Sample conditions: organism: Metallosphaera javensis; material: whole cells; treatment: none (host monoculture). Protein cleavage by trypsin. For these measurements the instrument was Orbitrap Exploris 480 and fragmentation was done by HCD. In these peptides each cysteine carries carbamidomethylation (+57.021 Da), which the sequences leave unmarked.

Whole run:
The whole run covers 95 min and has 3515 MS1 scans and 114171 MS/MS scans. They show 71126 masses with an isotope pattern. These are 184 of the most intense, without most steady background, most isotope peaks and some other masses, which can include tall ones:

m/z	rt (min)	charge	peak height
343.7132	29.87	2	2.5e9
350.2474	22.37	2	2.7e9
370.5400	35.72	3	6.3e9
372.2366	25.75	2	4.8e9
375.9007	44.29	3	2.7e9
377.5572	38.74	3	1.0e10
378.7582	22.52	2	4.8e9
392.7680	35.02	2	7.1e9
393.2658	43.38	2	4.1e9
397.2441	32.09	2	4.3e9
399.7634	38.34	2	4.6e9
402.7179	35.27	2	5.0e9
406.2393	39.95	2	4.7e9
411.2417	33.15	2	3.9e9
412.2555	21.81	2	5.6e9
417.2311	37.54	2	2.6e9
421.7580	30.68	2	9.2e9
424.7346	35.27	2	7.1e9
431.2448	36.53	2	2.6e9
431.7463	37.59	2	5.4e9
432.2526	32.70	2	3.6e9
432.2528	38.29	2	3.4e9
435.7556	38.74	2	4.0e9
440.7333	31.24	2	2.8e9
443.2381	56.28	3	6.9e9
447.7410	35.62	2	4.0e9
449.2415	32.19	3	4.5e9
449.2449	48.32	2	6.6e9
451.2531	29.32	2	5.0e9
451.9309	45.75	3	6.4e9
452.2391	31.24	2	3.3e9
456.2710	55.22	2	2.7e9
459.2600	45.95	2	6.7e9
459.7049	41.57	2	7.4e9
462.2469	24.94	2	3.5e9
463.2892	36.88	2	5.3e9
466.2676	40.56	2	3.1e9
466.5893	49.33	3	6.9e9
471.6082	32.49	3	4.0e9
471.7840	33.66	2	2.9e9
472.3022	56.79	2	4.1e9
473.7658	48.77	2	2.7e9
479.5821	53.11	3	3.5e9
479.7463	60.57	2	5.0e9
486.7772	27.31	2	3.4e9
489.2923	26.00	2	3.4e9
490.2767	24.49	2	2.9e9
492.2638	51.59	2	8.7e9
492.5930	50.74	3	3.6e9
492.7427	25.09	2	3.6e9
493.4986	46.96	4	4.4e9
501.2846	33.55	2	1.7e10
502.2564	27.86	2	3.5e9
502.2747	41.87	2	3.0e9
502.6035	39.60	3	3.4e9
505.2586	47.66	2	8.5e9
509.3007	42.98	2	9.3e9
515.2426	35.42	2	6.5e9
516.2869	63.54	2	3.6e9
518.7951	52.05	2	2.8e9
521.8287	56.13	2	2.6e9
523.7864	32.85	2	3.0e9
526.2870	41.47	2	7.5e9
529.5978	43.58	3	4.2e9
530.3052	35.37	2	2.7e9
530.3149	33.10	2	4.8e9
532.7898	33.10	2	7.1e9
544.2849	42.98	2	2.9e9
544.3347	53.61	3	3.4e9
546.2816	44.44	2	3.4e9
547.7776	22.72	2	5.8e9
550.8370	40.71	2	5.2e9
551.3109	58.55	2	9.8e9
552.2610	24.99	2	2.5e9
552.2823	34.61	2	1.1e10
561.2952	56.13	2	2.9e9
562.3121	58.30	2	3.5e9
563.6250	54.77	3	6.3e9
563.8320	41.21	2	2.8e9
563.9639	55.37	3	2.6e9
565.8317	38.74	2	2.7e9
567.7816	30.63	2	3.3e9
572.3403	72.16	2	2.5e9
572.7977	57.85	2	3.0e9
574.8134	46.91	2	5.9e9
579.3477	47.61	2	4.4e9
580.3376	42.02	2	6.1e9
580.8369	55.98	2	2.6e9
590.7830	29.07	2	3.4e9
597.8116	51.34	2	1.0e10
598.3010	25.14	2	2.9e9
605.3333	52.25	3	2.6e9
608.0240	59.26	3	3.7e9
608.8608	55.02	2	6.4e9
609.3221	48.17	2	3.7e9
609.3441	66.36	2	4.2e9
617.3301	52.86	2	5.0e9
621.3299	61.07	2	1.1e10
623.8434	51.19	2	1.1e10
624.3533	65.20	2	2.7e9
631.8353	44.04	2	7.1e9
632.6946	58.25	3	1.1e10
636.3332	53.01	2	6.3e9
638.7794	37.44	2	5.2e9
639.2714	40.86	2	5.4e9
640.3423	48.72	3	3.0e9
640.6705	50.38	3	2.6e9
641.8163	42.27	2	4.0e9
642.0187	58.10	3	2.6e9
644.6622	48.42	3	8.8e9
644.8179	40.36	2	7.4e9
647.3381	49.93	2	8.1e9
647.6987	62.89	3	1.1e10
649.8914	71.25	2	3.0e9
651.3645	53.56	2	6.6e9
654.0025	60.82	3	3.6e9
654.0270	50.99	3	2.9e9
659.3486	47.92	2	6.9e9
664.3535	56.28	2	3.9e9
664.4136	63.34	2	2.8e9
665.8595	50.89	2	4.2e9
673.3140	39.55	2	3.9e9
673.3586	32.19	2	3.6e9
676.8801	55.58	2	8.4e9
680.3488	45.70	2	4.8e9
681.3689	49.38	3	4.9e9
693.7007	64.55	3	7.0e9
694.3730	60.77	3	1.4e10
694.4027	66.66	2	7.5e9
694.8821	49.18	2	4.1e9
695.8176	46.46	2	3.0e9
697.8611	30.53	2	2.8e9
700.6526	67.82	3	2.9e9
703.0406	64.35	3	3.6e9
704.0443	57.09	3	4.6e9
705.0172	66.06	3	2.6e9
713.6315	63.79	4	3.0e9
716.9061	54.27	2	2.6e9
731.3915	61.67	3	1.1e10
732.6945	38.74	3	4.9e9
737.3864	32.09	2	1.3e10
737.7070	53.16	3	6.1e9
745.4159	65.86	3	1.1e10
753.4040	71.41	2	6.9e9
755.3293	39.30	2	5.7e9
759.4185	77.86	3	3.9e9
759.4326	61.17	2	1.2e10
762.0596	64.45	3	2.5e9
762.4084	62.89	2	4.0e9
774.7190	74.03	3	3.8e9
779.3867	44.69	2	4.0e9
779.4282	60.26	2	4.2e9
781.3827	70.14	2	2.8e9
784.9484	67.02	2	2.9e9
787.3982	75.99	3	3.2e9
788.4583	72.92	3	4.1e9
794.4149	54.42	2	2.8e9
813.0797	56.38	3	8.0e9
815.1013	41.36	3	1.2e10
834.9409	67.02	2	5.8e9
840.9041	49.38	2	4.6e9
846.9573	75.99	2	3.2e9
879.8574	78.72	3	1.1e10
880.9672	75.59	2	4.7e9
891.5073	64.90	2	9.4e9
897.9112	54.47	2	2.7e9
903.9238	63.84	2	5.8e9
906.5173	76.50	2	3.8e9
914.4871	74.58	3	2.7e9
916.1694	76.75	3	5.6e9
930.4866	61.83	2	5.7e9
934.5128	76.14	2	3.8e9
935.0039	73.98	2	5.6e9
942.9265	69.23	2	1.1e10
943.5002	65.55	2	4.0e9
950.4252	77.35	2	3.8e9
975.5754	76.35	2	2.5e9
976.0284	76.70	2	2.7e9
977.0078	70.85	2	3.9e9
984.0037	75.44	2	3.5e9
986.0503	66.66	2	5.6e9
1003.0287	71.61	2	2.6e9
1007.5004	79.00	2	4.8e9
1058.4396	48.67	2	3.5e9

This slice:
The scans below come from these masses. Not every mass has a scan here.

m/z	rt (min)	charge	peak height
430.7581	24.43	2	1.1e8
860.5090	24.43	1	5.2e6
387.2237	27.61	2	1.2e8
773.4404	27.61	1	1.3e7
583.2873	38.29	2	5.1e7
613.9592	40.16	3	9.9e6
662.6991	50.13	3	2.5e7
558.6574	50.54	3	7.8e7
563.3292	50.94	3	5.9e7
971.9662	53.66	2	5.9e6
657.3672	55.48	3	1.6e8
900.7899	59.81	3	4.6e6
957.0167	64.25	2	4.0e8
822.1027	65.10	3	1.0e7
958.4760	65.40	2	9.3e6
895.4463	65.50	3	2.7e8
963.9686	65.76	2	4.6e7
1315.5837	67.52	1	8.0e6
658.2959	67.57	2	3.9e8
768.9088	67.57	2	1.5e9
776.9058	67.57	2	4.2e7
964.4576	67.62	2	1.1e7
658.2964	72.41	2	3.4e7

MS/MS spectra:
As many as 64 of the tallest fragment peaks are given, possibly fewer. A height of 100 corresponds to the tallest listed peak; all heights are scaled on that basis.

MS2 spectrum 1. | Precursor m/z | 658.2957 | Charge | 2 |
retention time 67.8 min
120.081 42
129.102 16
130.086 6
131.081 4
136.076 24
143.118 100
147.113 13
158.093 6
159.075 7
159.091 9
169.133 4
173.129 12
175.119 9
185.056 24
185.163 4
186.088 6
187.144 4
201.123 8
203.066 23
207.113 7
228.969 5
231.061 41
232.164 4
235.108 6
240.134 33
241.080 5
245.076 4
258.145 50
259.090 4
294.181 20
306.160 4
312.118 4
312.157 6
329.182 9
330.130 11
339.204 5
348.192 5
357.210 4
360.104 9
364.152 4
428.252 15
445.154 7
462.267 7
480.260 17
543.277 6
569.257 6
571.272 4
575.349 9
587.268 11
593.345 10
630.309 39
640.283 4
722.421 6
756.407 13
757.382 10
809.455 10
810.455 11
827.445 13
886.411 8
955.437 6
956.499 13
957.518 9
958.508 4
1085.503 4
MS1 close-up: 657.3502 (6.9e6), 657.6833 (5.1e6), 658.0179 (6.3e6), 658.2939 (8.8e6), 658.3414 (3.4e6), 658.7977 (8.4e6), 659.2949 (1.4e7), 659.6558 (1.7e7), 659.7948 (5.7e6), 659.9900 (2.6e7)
Peak annotations:
y1: 147.113
y2: 294.181
y3: 480.260
y4: 593.345
y5: 756.407
y6: 827.445
b2: 231.061
b3: 360.104
y1-H2O: 129.102
y1-NH3: 130.086
a2: 203.066
internal-EEA-H2O: 312.118
internal-EEA: 330.130
internal-AYL: 348.192
internal-EAY: 364.152
internal-DEEA: 445.154
imm F: 120.081
imm Y: 136.076
imm W: 159.091
Leading candidate: DDEEAYLWFK (confidence 99%)

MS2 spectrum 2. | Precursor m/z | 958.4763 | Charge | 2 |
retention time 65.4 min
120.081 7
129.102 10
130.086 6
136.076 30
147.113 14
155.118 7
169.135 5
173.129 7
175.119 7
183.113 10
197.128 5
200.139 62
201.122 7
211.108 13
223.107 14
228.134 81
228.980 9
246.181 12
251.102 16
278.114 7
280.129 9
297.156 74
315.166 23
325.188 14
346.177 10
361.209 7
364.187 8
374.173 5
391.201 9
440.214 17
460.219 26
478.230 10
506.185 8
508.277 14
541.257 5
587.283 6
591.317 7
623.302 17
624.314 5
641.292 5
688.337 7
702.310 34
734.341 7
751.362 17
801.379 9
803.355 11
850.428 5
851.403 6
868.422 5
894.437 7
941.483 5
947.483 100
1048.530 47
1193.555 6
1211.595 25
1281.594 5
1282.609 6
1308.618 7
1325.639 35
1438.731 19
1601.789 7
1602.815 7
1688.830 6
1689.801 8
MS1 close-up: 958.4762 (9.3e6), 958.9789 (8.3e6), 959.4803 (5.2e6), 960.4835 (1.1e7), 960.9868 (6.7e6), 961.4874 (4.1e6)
Peak annotations:
y1: 147.113
y2: 246.181
y3: 361.209
y4: 508.277
y5: 623.302
y6: 751.362
y7: 850.428
y8: 947.483
y9: 1048.530
y10: 1211.595
y11: 1325.639
y12: 1438.731
y13: 1601.789
y14: 1688.830
b2: 228.134
b3: 315.166
b4: 478.230
b5: 591.317
b7: 868.422
y1-H2O: 129.102
y1-NH3: 130.086
y6-NH3: 734.341
y11-NH3: 1308.618
b2-NH3: 211.108
b3-H2O: 297.156
b4-H2O: 460.219
b6-NH3: 688.337
a2: 200.139
internal-PV-CO: 169.135
internal-LS-CO: 173.129
internal-LS-H2O: 183.113
internal-PV: 197.128
internal-LS: 201.122
internal-SY-CO: 223.107
internal-SY: 251.102
internal-NY: 278.114
internal-PVQ: 325.188
internal-LSY-H2O: 346.177
internal-LSY: 364.187
internal-YLN: 391.201
internal-PVQD: 440.214
internal-QDFD: 506.185
internal-PVQDF: 587.283
internal-PVQDFD: 702.310
imm F: 120.081
imm Y: 136.076
Leading candidate: NLSYLNYTPVQDFDVK (confidence 99%)

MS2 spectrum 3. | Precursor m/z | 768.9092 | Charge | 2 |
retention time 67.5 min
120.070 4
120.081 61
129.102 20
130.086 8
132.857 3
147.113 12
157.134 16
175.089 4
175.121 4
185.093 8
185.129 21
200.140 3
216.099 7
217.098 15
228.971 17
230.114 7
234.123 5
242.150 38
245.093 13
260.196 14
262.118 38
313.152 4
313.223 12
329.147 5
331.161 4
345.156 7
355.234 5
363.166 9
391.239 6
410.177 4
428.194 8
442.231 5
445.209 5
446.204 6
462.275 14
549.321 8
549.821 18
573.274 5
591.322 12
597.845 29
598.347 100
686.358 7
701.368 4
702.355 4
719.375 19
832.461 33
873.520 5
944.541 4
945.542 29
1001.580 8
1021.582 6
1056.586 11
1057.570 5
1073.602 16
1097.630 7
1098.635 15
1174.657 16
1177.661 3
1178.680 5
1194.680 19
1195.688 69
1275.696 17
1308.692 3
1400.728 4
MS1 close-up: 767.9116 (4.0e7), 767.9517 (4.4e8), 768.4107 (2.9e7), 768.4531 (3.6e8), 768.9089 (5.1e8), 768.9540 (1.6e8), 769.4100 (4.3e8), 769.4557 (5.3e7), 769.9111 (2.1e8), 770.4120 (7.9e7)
Peak annotations:
y1: 147.113
y2: 260.196
y3: 391.239
y4: 462.275
y5: 591.322
y6: 719.375
y7: 832.461
y8: 945.542
y9: 1073.602
y10: 1174.657
y11: 1275.696
b2: 262.118
b3: 363.166
y1-H2O: 129.102
y1-NH3: 130.086
y6-H2O: 701.368
y6-NH3: 702.355
b2-NH3: 245.093
b3-H2O: 345.156
b4-H2O: 446.204
a2: 234.123
internal-NT: 216.099
internal-TQ: 230.114
internal-QL: 242.150
internal-TTQ-H2O: 313.152
internal-QEA: 329.147
internal-TTQ: 331.161
internal-QLL: 355.234
internal-LQEA: 442.231
internal-EAML: 445.209
imm F: 120.081
Leading candidate: FNTTQLLQEAMLK (confidence 99%)

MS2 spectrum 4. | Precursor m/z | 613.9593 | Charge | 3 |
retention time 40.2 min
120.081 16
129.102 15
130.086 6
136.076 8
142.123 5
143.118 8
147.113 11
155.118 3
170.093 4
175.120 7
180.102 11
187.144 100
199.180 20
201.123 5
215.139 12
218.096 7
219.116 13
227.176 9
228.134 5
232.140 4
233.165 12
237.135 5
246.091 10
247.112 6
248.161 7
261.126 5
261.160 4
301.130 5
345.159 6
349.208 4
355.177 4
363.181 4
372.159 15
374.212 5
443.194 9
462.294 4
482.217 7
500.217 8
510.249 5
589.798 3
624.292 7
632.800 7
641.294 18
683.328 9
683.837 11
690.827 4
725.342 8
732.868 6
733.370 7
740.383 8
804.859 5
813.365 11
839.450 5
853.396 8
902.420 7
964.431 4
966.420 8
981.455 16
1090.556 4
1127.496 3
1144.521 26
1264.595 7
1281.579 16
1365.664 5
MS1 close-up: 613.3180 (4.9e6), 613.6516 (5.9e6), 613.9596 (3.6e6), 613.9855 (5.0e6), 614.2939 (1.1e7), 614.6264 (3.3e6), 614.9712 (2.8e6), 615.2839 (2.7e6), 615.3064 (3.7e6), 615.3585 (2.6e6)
Peak annotations:
y1: 175.120
y2: 232.140
y3: 363.181
y4: 510.249
y5: 624.292
y6: 725.342
y7: 853.396
y8: 981.455
y9: 1144.521
y10: 1281.579
y10²⁺: 641.294
y11²⁺: 690.827
y13²⁺: 813.365
b2: 215.139
y4-NH3²⁺: 247.112
y8-NH3: 964.431
y9-NH3: 1127.496
b4-NH3: 443.194
a2: 187.144
internal-NM-CO: 218.096
internal-IN: 228.134
internal-VH: 237.135
internal-NM: 246.091
internal-HY: 301.130
internal-NMV: 345.159
internal-NMVH: 482.217
imm F: 120.081
imm Y: 136.076
Leading candidate: TINMVHYQQTNFMGR (confidence 99%)
Probably mixed in: ILM(ox)VTSSGGHVYDLTTK (3+), giving y1 147.113, b2 227.176, y2 248.161, y3 349.208, b3 374.212, y4 462.294, y6 740.383, y7 839.450, y10 1090.556, y13 1365.664

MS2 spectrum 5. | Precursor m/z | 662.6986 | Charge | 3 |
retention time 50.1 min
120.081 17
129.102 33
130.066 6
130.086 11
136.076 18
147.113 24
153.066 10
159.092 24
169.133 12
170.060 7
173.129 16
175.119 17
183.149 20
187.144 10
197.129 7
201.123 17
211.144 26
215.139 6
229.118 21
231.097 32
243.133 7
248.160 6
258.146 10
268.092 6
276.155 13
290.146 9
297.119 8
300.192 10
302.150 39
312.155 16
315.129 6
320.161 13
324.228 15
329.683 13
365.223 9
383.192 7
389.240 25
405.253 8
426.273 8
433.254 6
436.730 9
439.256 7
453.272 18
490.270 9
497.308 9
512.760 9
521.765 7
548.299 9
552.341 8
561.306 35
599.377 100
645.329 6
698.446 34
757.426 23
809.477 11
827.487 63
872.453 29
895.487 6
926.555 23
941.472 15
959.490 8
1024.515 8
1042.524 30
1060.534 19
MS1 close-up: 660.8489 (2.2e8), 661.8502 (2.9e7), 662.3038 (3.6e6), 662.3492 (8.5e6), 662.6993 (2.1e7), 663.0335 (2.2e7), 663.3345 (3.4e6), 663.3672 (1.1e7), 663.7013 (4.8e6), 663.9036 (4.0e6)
Peak annotations:
y1: 147.113
y2: 276.155
y3: 389.240
y5: 599.377
y5²⁺: 300.192
y6: 698.446
y7: 827.487
y8: 926.555
b4: 490.270
b5: 561.306
b6²⁺: 329.683
b7: 757.426
b8: 872.453
b8²⁺: 436.730
b9: 959.490
b10: 1060.534
y1-H2O: 129.102
y1-NH3: 130.086
y2-H2O: 258.146
y2-NH3²⁺: 130.066
y7-H2O: 809.477
b4-CH4SO: 426.273
b5-CH4SO: 497.308
b9-CH4SO: 895.487
b9-H2O: 941.472
b10-H2O: 1042.524
b10-H2O²⁺: 521.765
internal-PV-CO: 169.133
internal-TV-CO: 173.129
internal-PI-CO: 183.149
internal-TL-CO: 187.144
internal-PV: 197.129
internal-TV: 201.123
internal-PI: 211.144
internal-TL: 215.139
internal-VE: 229.118
internal-IE: 243.133
internal-PVD: 312.155
internal-PII: 324.228
internal-APVD: 383.192
internal-EVPI: 439.256
internal-PIIE: 453.272
Leading candidate: KTLM(ox)APVDSTVEVPIIEK (confidence 99%)

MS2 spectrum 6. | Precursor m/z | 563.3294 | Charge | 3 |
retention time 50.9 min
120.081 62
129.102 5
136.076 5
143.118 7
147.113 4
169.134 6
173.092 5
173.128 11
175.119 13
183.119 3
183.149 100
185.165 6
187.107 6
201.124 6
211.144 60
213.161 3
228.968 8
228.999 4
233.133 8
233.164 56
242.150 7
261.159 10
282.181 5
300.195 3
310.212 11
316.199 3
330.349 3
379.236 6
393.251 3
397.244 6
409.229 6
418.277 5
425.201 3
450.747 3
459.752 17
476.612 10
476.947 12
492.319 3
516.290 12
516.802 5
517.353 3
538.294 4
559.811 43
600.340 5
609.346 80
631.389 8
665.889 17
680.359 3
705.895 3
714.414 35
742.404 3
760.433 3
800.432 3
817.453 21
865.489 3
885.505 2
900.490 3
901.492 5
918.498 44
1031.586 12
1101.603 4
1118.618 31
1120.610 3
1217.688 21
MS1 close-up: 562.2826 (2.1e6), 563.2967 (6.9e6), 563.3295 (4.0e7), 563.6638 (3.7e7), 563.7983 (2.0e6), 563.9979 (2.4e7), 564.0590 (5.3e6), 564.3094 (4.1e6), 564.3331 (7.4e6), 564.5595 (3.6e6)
Peak annotations:
y1: 175.119
y3: 418.277
y5: 631.389
y5²⁺: 316.199
y6: 760.433
y7: 817.453
y7²⁺: 409.229
y8: 918.498
y8²⁺: 459.752
y9: 1031.586
y9²⁺: 516.290
y10: 1118.618
y10²⁺: 559.811
y11: 1217.688
y11²⁺: 609.346
y12²⁺: 665.889
y13²⁺: 714.414
y13³⁺: 476.612
b2: 261.159
y7-NH3: 800.432
y8-H2O: 900.490
y8-H2O²⁺: 450.747
y10-NH3: 1101.603
y11-H2O²⁺: 600.340
y13-NH3²⁺: 705.895
a2: 233.164
internal-SI-CO: 173.128
internal-IP-CO: 183.149
internal-IV-CO: 185.165
internal-VS: 187.107
internal-SI: 201.124
internal-IP: 211.144
internal-IV: 213.161
internal-PIV: 310.212
internal-PIVS: 397.244
imm F: 120.081
y13³⁺ iso1: 476.947
Leading candidate: FIPIVSITGENVTK(me)R (confidence 90%)

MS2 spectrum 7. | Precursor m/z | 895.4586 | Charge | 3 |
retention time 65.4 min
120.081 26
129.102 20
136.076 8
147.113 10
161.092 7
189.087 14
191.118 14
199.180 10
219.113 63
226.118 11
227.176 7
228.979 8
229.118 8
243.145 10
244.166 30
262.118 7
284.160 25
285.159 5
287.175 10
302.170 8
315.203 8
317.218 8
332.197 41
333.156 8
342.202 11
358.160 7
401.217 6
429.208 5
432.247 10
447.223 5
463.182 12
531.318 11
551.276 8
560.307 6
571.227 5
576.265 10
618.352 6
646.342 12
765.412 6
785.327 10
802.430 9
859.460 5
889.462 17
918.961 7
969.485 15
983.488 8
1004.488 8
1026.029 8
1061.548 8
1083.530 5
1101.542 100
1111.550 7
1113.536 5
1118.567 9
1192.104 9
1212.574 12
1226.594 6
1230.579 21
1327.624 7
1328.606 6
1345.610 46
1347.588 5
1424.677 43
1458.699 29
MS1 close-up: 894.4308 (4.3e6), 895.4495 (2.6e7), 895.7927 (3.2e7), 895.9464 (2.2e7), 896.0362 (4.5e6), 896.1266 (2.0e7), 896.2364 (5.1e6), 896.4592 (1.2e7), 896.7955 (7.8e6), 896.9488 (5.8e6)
Peak annotations:
y1: 147.113
y2: 244.166
y3: 315.203
y6: 618.352
y7: 765.412
y9: 983.488
y10: 1111.550
y12: 1327.624
y13: 1424.677
y17²⁺: 918.961
y18²⁺: 969.485
y19²⁺: 1026.029
y20²⁺: 1061.548
y21²⁺: 1118.567
y22²⁺: 1192.104
b2: 189.087
b3: 302.170
y1-H2O: 129.102
b3-H2O: 284.160
a2: 161.092
precursor-H2O³⁺: 889.462
internal-GLN: 285.159
internal-FNA: 333.156
imm F: 120.081
Leading candidate: TSIFNALTGLNKPTDQSMFTTTAPK (confidence 99%)

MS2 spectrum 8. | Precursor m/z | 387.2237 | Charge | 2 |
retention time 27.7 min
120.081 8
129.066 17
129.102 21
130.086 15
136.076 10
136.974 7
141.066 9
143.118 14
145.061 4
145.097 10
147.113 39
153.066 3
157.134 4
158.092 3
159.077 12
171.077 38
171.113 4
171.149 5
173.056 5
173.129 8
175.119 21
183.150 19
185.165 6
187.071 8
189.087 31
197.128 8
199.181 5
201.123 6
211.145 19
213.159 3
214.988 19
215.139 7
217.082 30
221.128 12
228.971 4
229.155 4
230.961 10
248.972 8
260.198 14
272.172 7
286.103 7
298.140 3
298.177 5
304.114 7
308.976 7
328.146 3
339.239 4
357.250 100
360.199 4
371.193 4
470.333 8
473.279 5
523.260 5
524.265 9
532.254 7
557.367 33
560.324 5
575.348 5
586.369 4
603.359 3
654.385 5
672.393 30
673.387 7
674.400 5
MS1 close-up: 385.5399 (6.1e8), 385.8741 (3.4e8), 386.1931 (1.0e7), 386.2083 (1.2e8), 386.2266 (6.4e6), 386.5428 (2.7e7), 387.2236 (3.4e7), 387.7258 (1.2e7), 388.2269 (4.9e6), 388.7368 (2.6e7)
Peak annotations:
y1: 147.113
y2: 260.198
y3: 357.250
y4: 470.333
y5: 557.367
y6: 672.393
b2: 217.082
b3: 304.114
y1-H2O: 129.102
y1-NH3: 130.086
y3-H2O: 339.239
y6-H2O: 654.385
b3-H2O: 286.103
a2: 189.087
internal-SL-CO: 173.129
internal-LP-CO: 183.150
internal-SL: 201.123
internal-LP: 211.145
internal-SLP: 298.177
Leading candidate: TDSLPLK (confidence 98%)

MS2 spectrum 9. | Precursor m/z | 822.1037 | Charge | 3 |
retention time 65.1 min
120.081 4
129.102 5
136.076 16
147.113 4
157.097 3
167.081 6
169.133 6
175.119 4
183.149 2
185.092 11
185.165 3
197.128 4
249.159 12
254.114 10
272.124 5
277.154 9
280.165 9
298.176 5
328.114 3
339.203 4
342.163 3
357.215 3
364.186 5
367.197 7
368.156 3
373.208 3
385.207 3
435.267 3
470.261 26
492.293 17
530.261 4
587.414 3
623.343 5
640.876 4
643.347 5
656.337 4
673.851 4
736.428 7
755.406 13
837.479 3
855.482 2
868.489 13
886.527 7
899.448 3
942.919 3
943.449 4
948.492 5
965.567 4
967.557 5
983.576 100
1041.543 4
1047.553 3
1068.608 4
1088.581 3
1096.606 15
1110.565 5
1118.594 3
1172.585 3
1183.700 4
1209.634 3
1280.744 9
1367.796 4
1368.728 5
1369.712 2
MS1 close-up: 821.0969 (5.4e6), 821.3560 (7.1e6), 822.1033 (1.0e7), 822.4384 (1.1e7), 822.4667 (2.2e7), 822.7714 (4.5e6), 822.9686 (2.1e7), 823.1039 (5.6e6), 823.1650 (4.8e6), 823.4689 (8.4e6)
Peak annotations:
y1: 147.113
y3: 373.208
y4: 470.261
y10: 1041.543
y11: 1172.585
b6: 656.337
b7: 755.406
b8: 868.489
b9: 967.557
b10: 1096.606
y1-H2O: 129.102
a10: 1068.608
Leading candidate: REEIAGVIVEPVMGNMGVIPPEK (confidence 90%)
Probably mixed in: LYSPSIPPSDLLLTK (2+), giving b2 277.154, b3 364.186, y5 587.414, y8 886.527, y9 983.576, y11 1183.700, y12 1280.744

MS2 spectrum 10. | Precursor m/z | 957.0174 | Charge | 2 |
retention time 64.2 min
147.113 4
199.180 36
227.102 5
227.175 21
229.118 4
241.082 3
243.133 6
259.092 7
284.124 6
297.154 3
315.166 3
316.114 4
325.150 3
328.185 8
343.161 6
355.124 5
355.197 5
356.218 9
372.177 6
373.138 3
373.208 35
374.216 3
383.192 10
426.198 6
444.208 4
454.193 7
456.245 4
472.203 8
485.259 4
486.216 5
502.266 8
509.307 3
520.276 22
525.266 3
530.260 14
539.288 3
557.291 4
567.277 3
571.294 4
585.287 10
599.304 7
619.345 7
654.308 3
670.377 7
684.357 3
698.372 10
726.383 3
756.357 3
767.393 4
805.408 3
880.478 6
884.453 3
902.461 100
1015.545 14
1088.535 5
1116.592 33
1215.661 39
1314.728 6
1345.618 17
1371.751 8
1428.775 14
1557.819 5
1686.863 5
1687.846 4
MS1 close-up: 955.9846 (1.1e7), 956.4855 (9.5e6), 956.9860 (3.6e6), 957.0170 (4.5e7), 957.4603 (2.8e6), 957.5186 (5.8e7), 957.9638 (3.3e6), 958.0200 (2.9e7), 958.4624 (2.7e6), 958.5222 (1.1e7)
Peak annotations:
y1: 147.113
y3: 373.208
y4: 520.276
y5: 619.345
y7: 805.408
y8: 902.461
y9: 1015.545
y10: 1116.592
y11: 1215.661
y12: 1314.728
y13: 1371.751
y14: 1428.775
y15: 1557.819
y16: 1686.863
b2: 227.175
b3: 356.218
b4: 485.259
b6: 599.304
b7: 698.372
y3-H2O: 355.197
y4-H2O: 502.266
y8-H2O: 884.453
b9-H2O: 880.478
a2: 199.180
a7: 670.377
internal-PE: 227.102
internal-EV: 229.118
internal-EE-H2O: 241.082
internal-IE: 243.133
internal-EE: 259.092
internal-PGE: 284.124
internal-EEG: 316.114
internal-EGGV: 343.161
internal-IEE: 372.177
internal-EEGG: 373.138
internal-PGEV: 383.192
internal-PGEVF: 530.260
Leading candidate: IIEEGGVVTIPGEVFPEK (confidence 99%)

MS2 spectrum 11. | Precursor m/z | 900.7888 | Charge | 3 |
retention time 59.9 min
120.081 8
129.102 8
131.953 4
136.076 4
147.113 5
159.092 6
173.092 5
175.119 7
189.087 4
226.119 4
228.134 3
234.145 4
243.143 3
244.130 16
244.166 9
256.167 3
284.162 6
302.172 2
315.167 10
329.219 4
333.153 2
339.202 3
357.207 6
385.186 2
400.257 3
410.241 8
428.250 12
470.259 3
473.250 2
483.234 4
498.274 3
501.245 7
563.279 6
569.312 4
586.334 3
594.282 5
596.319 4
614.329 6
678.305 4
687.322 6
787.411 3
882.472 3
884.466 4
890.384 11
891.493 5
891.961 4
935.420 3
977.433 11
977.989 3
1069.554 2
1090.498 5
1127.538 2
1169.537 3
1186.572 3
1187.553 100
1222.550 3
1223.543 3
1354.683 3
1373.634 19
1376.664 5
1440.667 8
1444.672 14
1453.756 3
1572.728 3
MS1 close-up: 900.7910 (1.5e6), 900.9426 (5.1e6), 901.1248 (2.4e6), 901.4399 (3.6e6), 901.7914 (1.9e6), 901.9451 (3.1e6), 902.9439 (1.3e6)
Relative to scan 7, this peptide measures about 15.99 Da heavier. The peaks in common include that scan's b2, b3, y1 and y2. Moved by the same mass: that scan's y10 to 1127.538, y13 to 1440.667.
Peak annotations:
y1: 147.113
y2: 244.166
y10: 1127.538
y13: 1440.667
b2: 189.087
b3: 302.172
b5: 563.279
b15²⁺: 787.411
y1-H2O: 129.102
y13-CH4SO: 1376.664
b3-H2O: 284.162
imm F: 120.081
Leading candidate: TSIFNALTGLNKPTDQSM(ox)FTTTAPK (confidence 90%)
Probably mixed in: TAAIAWPLSPDDATSER (2+), giving b2 173.092, y1 175.119, b3 244.130, b5 428.250, b6 614.329, y6 678.305, y8 890.384, y10 1090.498, y11 1187.553, y12 1373.634, y13 1444.672

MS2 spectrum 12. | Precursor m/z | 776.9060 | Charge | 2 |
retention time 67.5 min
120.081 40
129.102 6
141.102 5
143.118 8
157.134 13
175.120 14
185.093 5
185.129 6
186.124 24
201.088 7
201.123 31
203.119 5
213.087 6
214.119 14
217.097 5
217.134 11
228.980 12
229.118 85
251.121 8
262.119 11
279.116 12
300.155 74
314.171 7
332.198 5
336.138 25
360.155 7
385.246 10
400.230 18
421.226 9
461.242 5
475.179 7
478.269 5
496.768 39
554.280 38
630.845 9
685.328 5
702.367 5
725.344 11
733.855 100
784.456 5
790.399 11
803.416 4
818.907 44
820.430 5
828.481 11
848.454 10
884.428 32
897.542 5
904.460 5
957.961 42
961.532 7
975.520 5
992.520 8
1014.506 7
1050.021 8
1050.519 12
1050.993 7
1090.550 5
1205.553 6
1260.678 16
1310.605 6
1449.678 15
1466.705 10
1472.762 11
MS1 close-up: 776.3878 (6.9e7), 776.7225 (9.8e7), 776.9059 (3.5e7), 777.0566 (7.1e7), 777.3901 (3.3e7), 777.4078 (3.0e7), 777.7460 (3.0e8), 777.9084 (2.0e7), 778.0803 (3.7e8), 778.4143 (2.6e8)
Compared with scan 3, this peptide measures about 15.99 Da heavier. The peaks in common include that scan's b2. Moved by the same mass: scan 3's y4 to 478.269, y7 to 848.454, y8 to 961.532.
Peak annotations:
y4: 478.269
y7: 848.454
y8: 961.532
b2: 262.119
y1-H2O: 129.102
y4-NH3: 461.242
y7-CH4SO: 784.456
y8-CH4SO: 897.542
imm F: 120.081
Leading candidate: FNTTQLLQEAM(ox)LK (confidence 90%)

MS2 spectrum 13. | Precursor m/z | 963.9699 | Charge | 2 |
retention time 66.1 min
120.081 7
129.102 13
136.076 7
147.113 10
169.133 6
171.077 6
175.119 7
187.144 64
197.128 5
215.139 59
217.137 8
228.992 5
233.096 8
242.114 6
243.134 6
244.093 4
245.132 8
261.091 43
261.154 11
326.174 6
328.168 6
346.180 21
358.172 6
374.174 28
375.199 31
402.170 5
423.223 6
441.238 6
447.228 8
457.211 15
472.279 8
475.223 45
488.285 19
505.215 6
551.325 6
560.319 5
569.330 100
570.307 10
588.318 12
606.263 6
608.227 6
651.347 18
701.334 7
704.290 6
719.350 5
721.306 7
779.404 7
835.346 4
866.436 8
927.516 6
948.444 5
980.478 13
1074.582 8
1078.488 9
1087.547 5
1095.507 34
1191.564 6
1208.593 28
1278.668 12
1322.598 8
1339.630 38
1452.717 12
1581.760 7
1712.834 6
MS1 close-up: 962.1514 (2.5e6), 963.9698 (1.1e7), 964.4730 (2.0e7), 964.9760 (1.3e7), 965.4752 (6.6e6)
Peak annotations:
y1: 147.113
y2: 261.154
y3: 375.199
y4: 488.285
y5: 651.347
y6: 779.404
y7: 866.436
y8: 980.478
y9: 1095.507
y10: 1208.593
y11: 1339.630
y12: 1452.717
y13: 1581.760
b2: 215.139
b3: 346.180
b4: 475.223
b6: 719.350
y1-H2O: 129.102
y3-NH3: 358.172
y9-NH3: 1078.488
y10-NH3: 1191.564
y11-NH3: 1322.598
b2-H2O: 197.128
b3-H2O: 328.168
b4-H2O: 457.211
b6-H2O: 701.334
a2: 187.144
a4: 447.228
internal-IM-CO: 217.137
internal-ME-CO: 233.096
internal-EI: 243.134
internal-IM: 245.132
internal-ME: 261.091
internal-IME: 374.174
internal-MEIM: 505.215
imm Y: 136.076
Leading candidate: TIMEIMIDNSQYINNK (confidence 99%)
Probably mixed in: TSAENFGFFSATVPPEVK (2+), giving y4 472.279, y5 569.330, y9 927.516, y10 1074.582, y12 1278.668

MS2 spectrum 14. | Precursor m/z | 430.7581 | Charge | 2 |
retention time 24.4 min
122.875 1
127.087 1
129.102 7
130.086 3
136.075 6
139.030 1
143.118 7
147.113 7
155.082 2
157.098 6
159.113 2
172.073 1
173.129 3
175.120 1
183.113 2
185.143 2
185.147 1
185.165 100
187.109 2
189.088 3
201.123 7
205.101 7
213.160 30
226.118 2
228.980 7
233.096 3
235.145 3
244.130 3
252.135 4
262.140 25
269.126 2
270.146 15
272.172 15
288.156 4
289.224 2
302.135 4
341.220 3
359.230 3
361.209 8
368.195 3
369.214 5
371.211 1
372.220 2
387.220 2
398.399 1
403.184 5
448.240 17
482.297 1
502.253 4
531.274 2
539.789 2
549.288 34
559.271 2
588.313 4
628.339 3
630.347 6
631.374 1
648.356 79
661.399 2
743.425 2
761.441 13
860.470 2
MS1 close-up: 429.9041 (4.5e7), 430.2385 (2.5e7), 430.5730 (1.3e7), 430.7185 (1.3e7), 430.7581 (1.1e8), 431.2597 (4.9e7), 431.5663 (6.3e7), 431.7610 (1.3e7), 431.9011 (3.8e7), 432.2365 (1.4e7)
Peak annotations:
y1: 147.113
y2: 262.140
y3: 361.209
y4: 448.240
y5: 549.288
y6: 648.356
y7: 761.441
b2: 213.160
y1-H2O: 129.102
y1-NH3: 130.086
y2-H2O: 244.130
y5-H2O: 531.274
y6-H2O: 630.347
y7-H2O: 743.425
y7-H2O²⁺: 372.220
b5-H2O: 482.297
a2: 185.165
internal-SV-CO: 159.113
internal-VT-CO: 173.129
internal-VT-H2O: 183.113
internal-SV: 187.109
internal-TS: 189.088
internal-VT: 201.123
internal-VTS-H2O: 270.146
internal-VTS: 288.156
internal-SVD: 302.135
internal-TSVD: 403.184
Leading candidate: VIVTSVDK (confidence 99%)

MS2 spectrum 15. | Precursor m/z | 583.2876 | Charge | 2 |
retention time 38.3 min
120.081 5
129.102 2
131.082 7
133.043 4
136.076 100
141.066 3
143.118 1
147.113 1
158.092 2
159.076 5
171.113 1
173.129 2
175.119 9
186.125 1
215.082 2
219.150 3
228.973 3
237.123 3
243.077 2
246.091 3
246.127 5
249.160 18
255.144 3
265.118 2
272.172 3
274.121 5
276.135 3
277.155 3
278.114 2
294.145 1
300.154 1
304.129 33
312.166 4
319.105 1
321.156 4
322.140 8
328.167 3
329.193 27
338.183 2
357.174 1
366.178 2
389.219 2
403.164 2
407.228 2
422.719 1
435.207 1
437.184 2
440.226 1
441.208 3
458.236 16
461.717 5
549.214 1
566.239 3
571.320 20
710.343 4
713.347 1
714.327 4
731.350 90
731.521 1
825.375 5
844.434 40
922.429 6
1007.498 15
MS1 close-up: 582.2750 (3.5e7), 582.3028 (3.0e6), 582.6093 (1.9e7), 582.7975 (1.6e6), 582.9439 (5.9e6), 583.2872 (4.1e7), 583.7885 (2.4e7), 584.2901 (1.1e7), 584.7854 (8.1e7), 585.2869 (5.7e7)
Peak annotations:
y1: 175.119
y2: 272.172
y3: 329.193
y4: 458.236
y5: 571.320
y6: 731.350
y6²⁺: 366.178
y7: 844.434
y7²⁺: 422.719
y8: 1007.498
b2: 159.076
b3: 322.140
y1-NH3: 158.092
y2-NH3: 255.144
y3-NH3: 312.166
y4-H2O: 440.226
y4-NH3: 441.208
y5-H2O²⁺: 277.155
y6-NH3: 714.327
y6-H2O²⁺: 357.174
b2-H2O: 141.066
b3-H2O: 304.129
a2: 131.082
a3: 294.145
internal-TY-CO: 237.123
internal-IC-CO: 246.127
internal-TY: 265.118
internal-IC: 274.121
internal-IEG: 300.154
internal-CIE: 403.164
internal-YIC: 437.184
imm C(cam): 133.043
imm Y: 136.076
Leading candidate: GTYICIEGPR (confidence 99%)

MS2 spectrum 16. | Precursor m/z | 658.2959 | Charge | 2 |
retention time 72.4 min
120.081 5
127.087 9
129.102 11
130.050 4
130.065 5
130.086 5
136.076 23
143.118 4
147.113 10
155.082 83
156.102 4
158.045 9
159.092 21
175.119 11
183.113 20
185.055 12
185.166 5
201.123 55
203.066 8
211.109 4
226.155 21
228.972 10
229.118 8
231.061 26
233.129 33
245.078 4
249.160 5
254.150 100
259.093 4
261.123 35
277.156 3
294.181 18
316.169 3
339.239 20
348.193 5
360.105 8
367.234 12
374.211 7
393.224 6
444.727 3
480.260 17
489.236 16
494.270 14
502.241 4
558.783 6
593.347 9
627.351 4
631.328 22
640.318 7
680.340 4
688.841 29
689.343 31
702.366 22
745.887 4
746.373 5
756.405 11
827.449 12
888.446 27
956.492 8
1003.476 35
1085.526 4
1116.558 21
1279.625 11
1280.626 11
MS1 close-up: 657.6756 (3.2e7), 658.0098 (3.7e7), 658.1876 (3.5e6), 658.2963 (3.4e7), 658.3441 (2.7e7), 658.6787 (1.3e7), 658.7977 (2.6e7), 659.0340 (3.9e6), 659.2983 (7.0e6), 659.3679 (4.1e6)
Same precursor as scan 1, but 5 min later. Recurring here: that scan's b2, b3, y1, y2, y3, y4, y5 and y6.
Peak annotations:
y1: 147.113
y2: 294.181
y3: 480.260
y4: 593.347
y5: 756.405
y6: 827.449
y7: 956.492
y8: 1085.526
b2: 231.061
b3: 360.105
y1-H2O: 129.102
y1-NH3: 130.086
y2-NH3: 277.156
a2: 203.066
imm F: 120.081
imm Y: 136.076
imm W: 159.092
Leading candidate: DDEEAYLWFK (confidence 99%)
Probably mixed in: EVPGVIPYIDWAHTFAR (3+), giving y1 175.119, b2 229.118, y3 393.224, y4 494.270, y5 631.328, y6 702.366, y7 888.446, y8 1003.476, y9 1116.558, y10 1279.625

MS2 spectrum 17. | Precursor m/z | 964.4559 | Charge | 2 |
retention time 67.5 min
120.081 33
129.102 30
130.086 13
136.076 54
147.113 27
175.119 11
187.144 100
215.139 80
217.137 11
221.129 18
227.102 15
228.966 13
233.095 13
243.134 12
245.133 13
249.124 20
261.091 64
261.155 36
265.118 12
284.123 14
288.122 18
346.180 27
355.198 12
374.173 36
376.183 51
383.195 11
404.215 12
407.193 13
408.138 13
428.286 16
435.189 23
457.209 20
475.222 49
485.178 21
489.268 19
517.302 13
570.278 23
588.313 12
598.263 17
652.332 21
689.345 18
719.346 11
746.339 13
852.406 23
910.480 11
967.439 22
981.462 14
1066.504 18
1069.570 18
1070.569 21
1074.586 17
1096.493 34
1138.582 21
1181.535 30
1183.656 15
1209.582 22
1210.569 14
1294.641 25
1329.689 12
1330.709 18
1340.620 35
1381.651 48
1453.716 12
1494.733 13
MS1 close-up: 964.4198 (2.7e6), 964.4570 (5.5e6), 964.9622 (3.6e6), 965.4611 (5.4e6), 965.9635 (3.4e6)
Against scan 13, the neutral mass is about 0.97 Da heavier. Shared peaks include scan 13's b2, b3, b4, b6, y1 and y2. Shifted by that mass: that scan's y4 to 489.268, y5 to 652.332, y8 to 981.462, y9 to 1096.493, y10 to 1209.582.
Peak annotations:
y1: 147.113
y2: 261.155
y3: 376.183
y4: 489.268
y5: 652.332
y8: 981.462
y9: 1096.493
y10: 1209.582
y11: 1340.620
y12: 1453.716
b2: 215.139
b3: 346.180
b4: 475.222
b5: 588.313
b6: 719.346
y1-H2O: 129.102
y1-NH3: 130.086
b4-H2O: 457.209
a2: 187.144
internal-IM-CO: 217.137
internal-ME-CO: 233.095
internal-EI: 243.134
internal-IM: 245.133
internal-ME: 261.091
internal-IME: 374.173
imm Y: 136.076
Leading candidate: TIMEIMIDNSQYIN(deam)NK (confidence 95%)

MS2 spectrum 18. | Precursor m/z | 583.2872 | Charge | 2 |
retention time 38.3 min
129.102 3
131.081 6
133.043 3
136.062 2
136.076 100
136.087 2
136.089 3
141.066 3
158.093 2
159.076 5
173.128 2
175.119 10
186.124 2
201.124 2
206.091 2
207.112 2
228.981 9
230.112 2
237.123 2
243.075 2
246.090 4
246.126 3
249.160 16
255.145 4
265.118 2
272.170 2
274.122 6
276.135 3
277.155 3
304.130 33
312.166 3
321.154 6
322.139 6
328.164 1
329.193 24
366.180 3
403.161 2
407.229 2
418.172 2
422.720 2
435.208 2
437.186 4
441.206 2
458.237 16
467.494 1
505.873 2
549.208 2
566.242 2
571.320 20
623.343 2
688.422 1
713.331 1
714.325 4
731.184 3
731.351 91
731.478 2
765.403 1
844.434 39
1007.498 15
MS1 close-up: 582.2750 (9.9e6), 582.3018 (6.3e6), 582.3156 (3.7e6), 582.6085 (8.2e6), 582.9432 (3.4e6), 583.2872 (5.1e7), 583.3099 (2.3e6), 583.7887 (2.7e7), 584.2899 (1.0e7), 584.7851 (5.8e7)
The same precursor as scan 15 and at about the same time. Recurring here: that scan's y3, y4, y5, y6, y6²⁺, y7, y7²⁺ and y8.
Peak annotations:
y1: 175.119
y2: 272.170
y3: 329.193
y4: 458.237
y5: 571.320
y6: 731.351
y6²⁺: 366.180
y7: 844.434
y7²⁺: 422.720
y8: 1007.498
b2: 159.076
b3: 322.139
y1-NH3: 158.093
y2-NH3: 255.145
y3-NH3: 312.166
y4-NH3: 441.206
y5-H2O²⁺: 277.155
y6-NH3: 714.325
b2-H2O: 141.066
b3-H2O: 304.130
a2: 131.081
internal-TY-CO: 237.123
internal-IC-CO: 246.126
internal-TY: 265.118
internal-IC: 274.122
internal-YIC: 437.186
imm C(cam): 133.043
imm Y: 136.076
Leading candidate: GTYICIEGPR (confidence 99%)

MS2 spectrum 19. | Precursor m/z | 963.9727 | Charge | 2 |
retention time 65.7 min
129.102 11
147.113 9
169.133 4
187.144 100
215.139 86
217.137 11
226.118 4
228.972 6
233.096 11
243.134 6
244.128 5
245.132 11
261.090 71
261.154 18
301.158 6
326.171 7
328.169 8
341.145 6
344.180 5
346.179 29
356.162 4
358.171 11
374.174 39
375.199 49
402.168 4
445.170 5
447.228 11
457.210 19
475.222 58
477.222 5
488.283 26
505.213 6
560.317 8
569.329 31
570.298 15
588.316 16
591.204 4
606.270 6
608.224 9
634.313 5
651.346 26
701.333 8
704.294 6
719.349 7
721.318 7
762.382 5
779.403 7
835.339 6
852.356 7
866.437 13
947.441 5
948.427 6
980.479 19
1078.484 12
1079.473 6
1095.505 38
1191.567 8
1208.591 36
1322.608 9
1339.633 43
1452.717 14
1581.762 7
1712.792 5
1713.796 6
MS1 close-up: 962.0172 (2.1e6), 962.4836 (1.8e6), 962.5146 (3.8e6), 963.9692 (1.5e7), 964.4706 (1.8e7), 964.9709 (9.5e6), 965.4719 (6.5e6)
The same precursor as scan 13 and at about the same time. Shared peaks include that scan's y6, y7, y8, y9, y10, y11, y12 and y13.
Peak annotations:
y1: 147.113
y2: 261.154
y3: 375.199
y4: 488.283
y5: 651.346
y6: 779.403
y7: 866.437
y8: 980.479
y9: 1095.505
y10: 1208.591
y11: 1339.633
y12: 1452.717
y13: 1581.762
y14: 1712.792
b2: 215.139
b3: 346.179
b4: 475.222
b6: 719.349
y1-H2O: 129.102
y2-NH3: 244.128
y3-NH3: 358.171
y5-NH3: 634.313
y6-NH3: 762.382
y9-NH3: 1078.484
y10-NH3: 1191.567
y11-NH3: 1322.608
b3-H2O: 328.169
b4-H2O: 457.210
b5-H2O: 570.298
b6-H2O: 701.333
a2: 187.144
a4: 447.228
internal-IM-CO: 217.137
internal-ME-CO: 233.096
internal-EI: 243.134
internal-IM: 245.132
internal-ME: 261.090
internal-IME-H2O: 356.162
internal-IME: 374.174
internal-DNSQ: 445.170
internal-MEIM: 505.213
y14 iso1: 1713.796
Leading candidate: TIMEIMIDNSQYINNK (confidence 99%)

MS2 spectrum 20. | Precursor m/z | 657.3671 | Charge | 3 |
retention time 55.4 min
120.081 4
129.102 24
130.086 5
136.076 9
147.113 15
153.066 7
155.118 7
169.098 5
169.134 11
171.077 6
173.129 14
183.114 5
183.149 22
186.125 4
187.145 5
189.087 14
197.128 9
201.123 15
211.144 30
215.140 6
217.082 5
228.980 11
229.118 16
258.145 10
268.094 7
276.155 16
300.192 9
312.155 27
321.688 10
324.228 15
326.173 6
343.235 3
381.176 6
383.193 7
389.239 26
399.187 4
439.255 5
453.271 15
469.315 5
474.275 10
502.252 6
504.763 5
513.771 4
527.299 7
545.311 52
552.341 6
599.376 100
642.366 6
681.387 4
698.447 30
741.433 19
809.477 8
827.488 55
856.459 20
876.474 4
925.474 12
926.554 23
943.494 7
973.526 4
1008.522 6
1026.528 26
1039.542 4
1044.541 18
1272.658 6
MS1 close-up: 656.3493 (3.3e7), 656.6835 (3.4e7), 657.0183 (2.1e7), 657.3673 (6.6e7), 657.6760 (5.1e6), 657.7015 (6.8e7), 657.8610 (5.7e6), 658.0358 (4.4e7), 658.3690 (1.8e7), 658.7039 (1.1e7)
Compared with scan 5, this peptide measures about 15.99 Da lighter. Recurring here: scan 5's y1, y2, y3, y5, y5²⁺, y6, y7 and y8. Shifted by that mass, divided by the ion's charge: that scan's b4 to 474.275, b5 to 545.311, b6²⁺ to 321.688, b7 to 741.433, b8 to 856.459.
Peak annotations:
y1: 147.113
y2: 276.155
y3: 389.239
y5: 599.376
y5²⁺: 300.192
y6: 698.447
y7: 827.488
y8: 926.554
b3: 343.235
b4: 474.275
b5: 545.311
b6: 642.366
b6²⁺: 321.688
b7: 741.433
b8: 856.459
b9: 943.494
b10: 1044.541
b12: 1272.658
y1-H2O: 129.102
y1-NH3: 130.086
y2-H2O: 258.145
y7-H2O: 809.477
b5-H2O: 527.299
b9-H2O: 925.474
b10-H2O: 1026.528
b10-H2O²⁺: 513.771
internal-AP: 169.098
internal-PV-CO: 169.134
internal-ST-H2O: 171.077
internal-TV-CO: 173.129
internal-TV-H2O: 183.114
internal-PI-CO: 183.149
internal-TL-CO: 187.145
internal-ST: 189.087
internal-PV: 197.128
internal-TV: 201.123
internal-PI: 211.144
internal-TL: 215.140
internal-VE: 229.118
internal-PVD: 312.155
internal-PII: 324.228
internal-EVP: 326.173
internal-APVD: 383.193
internal-PVDS: 399.187
internal-EVPI: 439.255
internal-PIIE: 453.271
Leading candidate: KTLMAPVDSTVEVPIIEK (confidence 99%)

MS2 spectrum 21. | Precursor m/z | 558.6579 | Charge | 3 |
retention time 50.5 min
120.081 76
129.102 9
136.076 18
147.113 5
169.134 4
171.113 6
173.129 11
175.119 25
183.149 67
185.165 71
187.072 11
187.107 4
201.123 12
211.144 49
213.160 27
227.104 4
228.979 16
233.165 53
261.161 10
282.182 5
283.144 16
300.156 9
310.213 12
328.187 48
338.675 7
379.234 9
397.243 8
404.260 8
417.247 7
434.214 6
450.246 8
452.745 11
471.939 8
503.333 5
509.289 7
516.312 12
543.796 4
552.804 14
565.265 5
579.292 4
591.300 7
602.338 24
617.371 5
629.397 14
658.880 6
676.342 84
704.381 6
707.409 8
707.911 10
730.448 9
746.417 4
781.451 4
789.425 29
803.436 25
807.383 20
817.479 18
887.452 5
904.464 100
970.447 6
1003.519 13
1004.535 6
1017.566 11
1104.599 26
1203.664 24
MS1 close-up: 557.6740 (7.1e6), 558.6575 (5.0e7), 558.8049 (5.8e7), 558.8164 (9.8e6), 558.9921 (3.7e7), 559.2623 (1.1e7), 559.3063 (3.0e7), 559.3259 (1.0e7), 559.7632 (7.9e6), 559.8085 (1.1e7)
Against scan 6, this peptide measures about 14.01 Da lighter. Recurring here: scan 6's b2 and y1. Moved by the same mass, divided by the ion's charge: scan 6's y3 to 404.260, y5 to 617.371, y6 to 746.417, y7 to 803.436, y8²⁺ to 452.745.
Peak annotations:
y1: 175.119
y3: 404.260
y4: 503.333
y5: 617.371
y6: 746.417
y7: 803.436
y8²⁺: 452.745
y9: 1017.566
y9²⁺: 509.289
y10: 1104.599
y10²⁺: 552.804
y11: 1203.664
y11²⁺: 602.338
y12²⁺: 658.880
y13²⁺: 707.409
y13³⁺: 471.939
b2: 261.161
y8-NH3: 887.452
y10-H2O²⁺: 543.796
a2: 233.165
internal-PIV: 310.213
internal-PIVS: 397.243
imm F: 120.081
y13²⁺ iso1: 707.911
Leading candidate: FIPIVSITGENVTKR (confidence 99%)
Probably mixed in: EGLSTIVLER (2+), giving b2 187.072, b3 300.156, y3 417.247, y4 516.312, y5 629.397, y6 730.448, y7 817.479

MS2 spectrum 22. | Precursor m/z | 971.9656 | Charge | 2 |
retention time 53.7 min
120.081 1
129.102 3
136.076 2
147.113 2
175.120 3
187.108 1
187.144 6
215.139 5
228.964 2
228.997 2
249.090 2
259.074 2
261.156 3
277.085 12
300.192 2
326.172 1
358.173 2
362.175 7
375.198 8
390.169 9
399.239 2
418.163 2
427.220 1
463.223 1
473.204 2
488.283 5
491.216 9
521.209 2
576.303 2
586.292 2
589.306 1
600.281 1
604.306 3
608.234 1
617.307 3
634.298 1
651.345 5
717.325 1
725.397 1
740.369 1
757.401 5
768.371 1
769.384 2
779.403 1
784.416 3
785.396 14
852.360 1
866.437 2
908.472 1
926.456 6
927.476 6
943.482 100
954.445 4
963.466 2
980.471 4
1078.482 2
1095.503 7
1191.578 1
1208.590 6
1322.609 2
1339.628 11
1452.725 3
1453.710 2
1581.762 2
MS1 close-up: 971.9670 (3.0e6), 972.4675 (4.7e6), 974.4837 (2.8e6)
Relative to scan 19, this peptide measures about 15.99 Da heavier. The peaks in common include scan 19's y6, y7, y8, y9, y10, y11, y12 and y13. Moved by the same mass: that scan's b3 to 362.175, b4 to 491.216.
Peak annotations:
y1: 147.113
y2: 261.156
y3: 375.198
y4: 488.283
y5: 651.345
y6: 779.403
y7: 866.437
y8: 980.471
y9: 1095.503
y10: 1208.590
y11: 1339.628
y12: 1452.725
y13: 1581.762
b2: 215.139
b3: 362.175
b4: 491.216
b5: 604.306
y1-H2O: 129.102
y3-NH3: 358.173
y9-NH3: 1078.482
y10-NH3: 1191.578
y11-NH3: 1322.609
b4-CH4SO: 427.220
b4-H2O: 473.204
b5-H2O: 586.292
b6-H2O: 717.325
a2: 187.144
a4: 463.223
a5: 576.303
internal-IM(ox)E: 390.169
internal-M(ox)EIM: 521.209
imm Y: 136.076
Leading candidate: TIM(ox)EIMIDNSQYINNK (confidence 99%)

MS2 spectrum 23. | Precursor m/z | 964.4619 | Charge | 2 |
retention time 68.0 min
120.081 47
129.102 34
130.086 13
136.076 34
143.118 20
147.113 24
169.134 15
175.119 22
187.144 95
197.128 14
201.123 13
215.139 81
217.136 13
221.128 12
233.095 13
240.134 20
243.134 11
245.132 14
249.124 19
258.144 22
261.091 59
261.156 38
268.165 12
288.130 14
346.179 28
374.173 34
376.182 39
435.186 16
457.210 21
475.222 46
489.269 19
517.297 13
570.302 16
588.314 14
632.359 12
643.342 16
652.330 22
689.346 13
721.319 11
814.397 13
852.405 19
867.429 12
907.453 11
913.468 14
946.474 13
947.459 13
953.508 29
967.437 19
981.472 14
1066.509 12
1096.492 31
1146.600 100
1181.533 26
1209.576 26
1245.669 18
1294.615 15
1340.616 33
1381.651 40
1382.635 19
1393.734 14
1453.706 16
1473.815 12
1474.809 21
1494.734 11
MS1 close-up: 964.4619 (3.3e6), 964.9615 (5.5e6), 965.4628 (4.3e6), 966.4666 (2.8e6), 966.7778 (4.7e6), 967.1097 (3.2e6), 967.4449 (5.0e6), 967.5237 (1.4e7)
The same precursor as scan 17 and at about the same time. Recurring here: that scan's y3, y4, y5, y8, y9, y10, y11 and y12.
Peak annotations:
y1: 147.113
y2: 261.156
y3: 376.182
y4: 489.269
y5: 652.330
y7: 867.429
y8: 981.472
y9: 1096.492
y10: 1209.576
y11: 1340.616
y12: 1453.706
b2: 215.139
b3: 346.179
b4: 475.222
b8: 947.459
y1-H2O: 129.102
y1-NH3: 130.086
b2-H2O: 197.128
b4-H2O: 457.210
b5-H2O: 570.302
a2: 187.144
internal-IM-CO: 217.136
internal-ME-CO: 233.095
internal-EI: 243.134
internal-IM: 245.132
internal-ME: 261.091
internal-IME: 374.173
imm Y: 136.076
Leading candidate: TIMEIMIDNSQYIN(deam)NK (confidence 95%)

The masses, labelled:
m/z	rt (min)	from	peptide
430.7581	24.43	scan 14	VIVTSVDK
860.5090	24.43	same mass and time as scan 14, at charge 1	VIVTSVDK
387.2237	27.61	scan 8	TDSLPLK
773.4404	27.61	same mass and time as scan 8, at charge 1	TDSLPLK
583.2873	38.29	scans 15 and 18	GTYICIEGPR
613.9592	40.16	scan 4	TINMVHYQQTNFMGR
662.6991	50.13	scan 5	KTLM(ox)APVDSTVEVPIIEK
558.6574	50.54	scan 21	FIPIVSITGENVTKR
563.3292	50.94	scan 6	FIPIVSITGENVTK(me)R
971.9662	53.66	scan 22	TIM(ox)EIMIDNSQYINNK
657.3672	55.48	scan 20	KTLMAPVDSTVEVPIIEK
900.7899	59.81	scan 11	TSIFNALTGLNKPTDQSM(ox)FTTTAPK
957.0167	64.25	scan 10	IIEEGGVVTIPGEVFPEK
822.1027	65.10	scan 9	REEIAGVIVEPVMGNMGVIPPEK
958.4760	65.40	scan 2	NLSYLNYTPVQDFDVK
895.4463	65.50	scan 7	TSIFNALTGLNKPTDQSMFTTTAPK
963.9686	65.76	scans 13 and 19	TIMEIMIDNSQYINNK
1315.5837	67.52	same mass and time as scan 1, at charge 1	DDEEAYLWFK
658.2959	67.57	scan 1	DDEEAYLWFK
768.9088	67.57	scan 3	FNTTQLLQEAMLK
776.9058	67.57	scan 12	FNTTQLLQEAM(ox)LK
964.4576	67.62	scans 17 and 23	TIMEIMIDNSQYIN(deam)NK
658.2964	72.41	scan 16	DDEEAYLWFK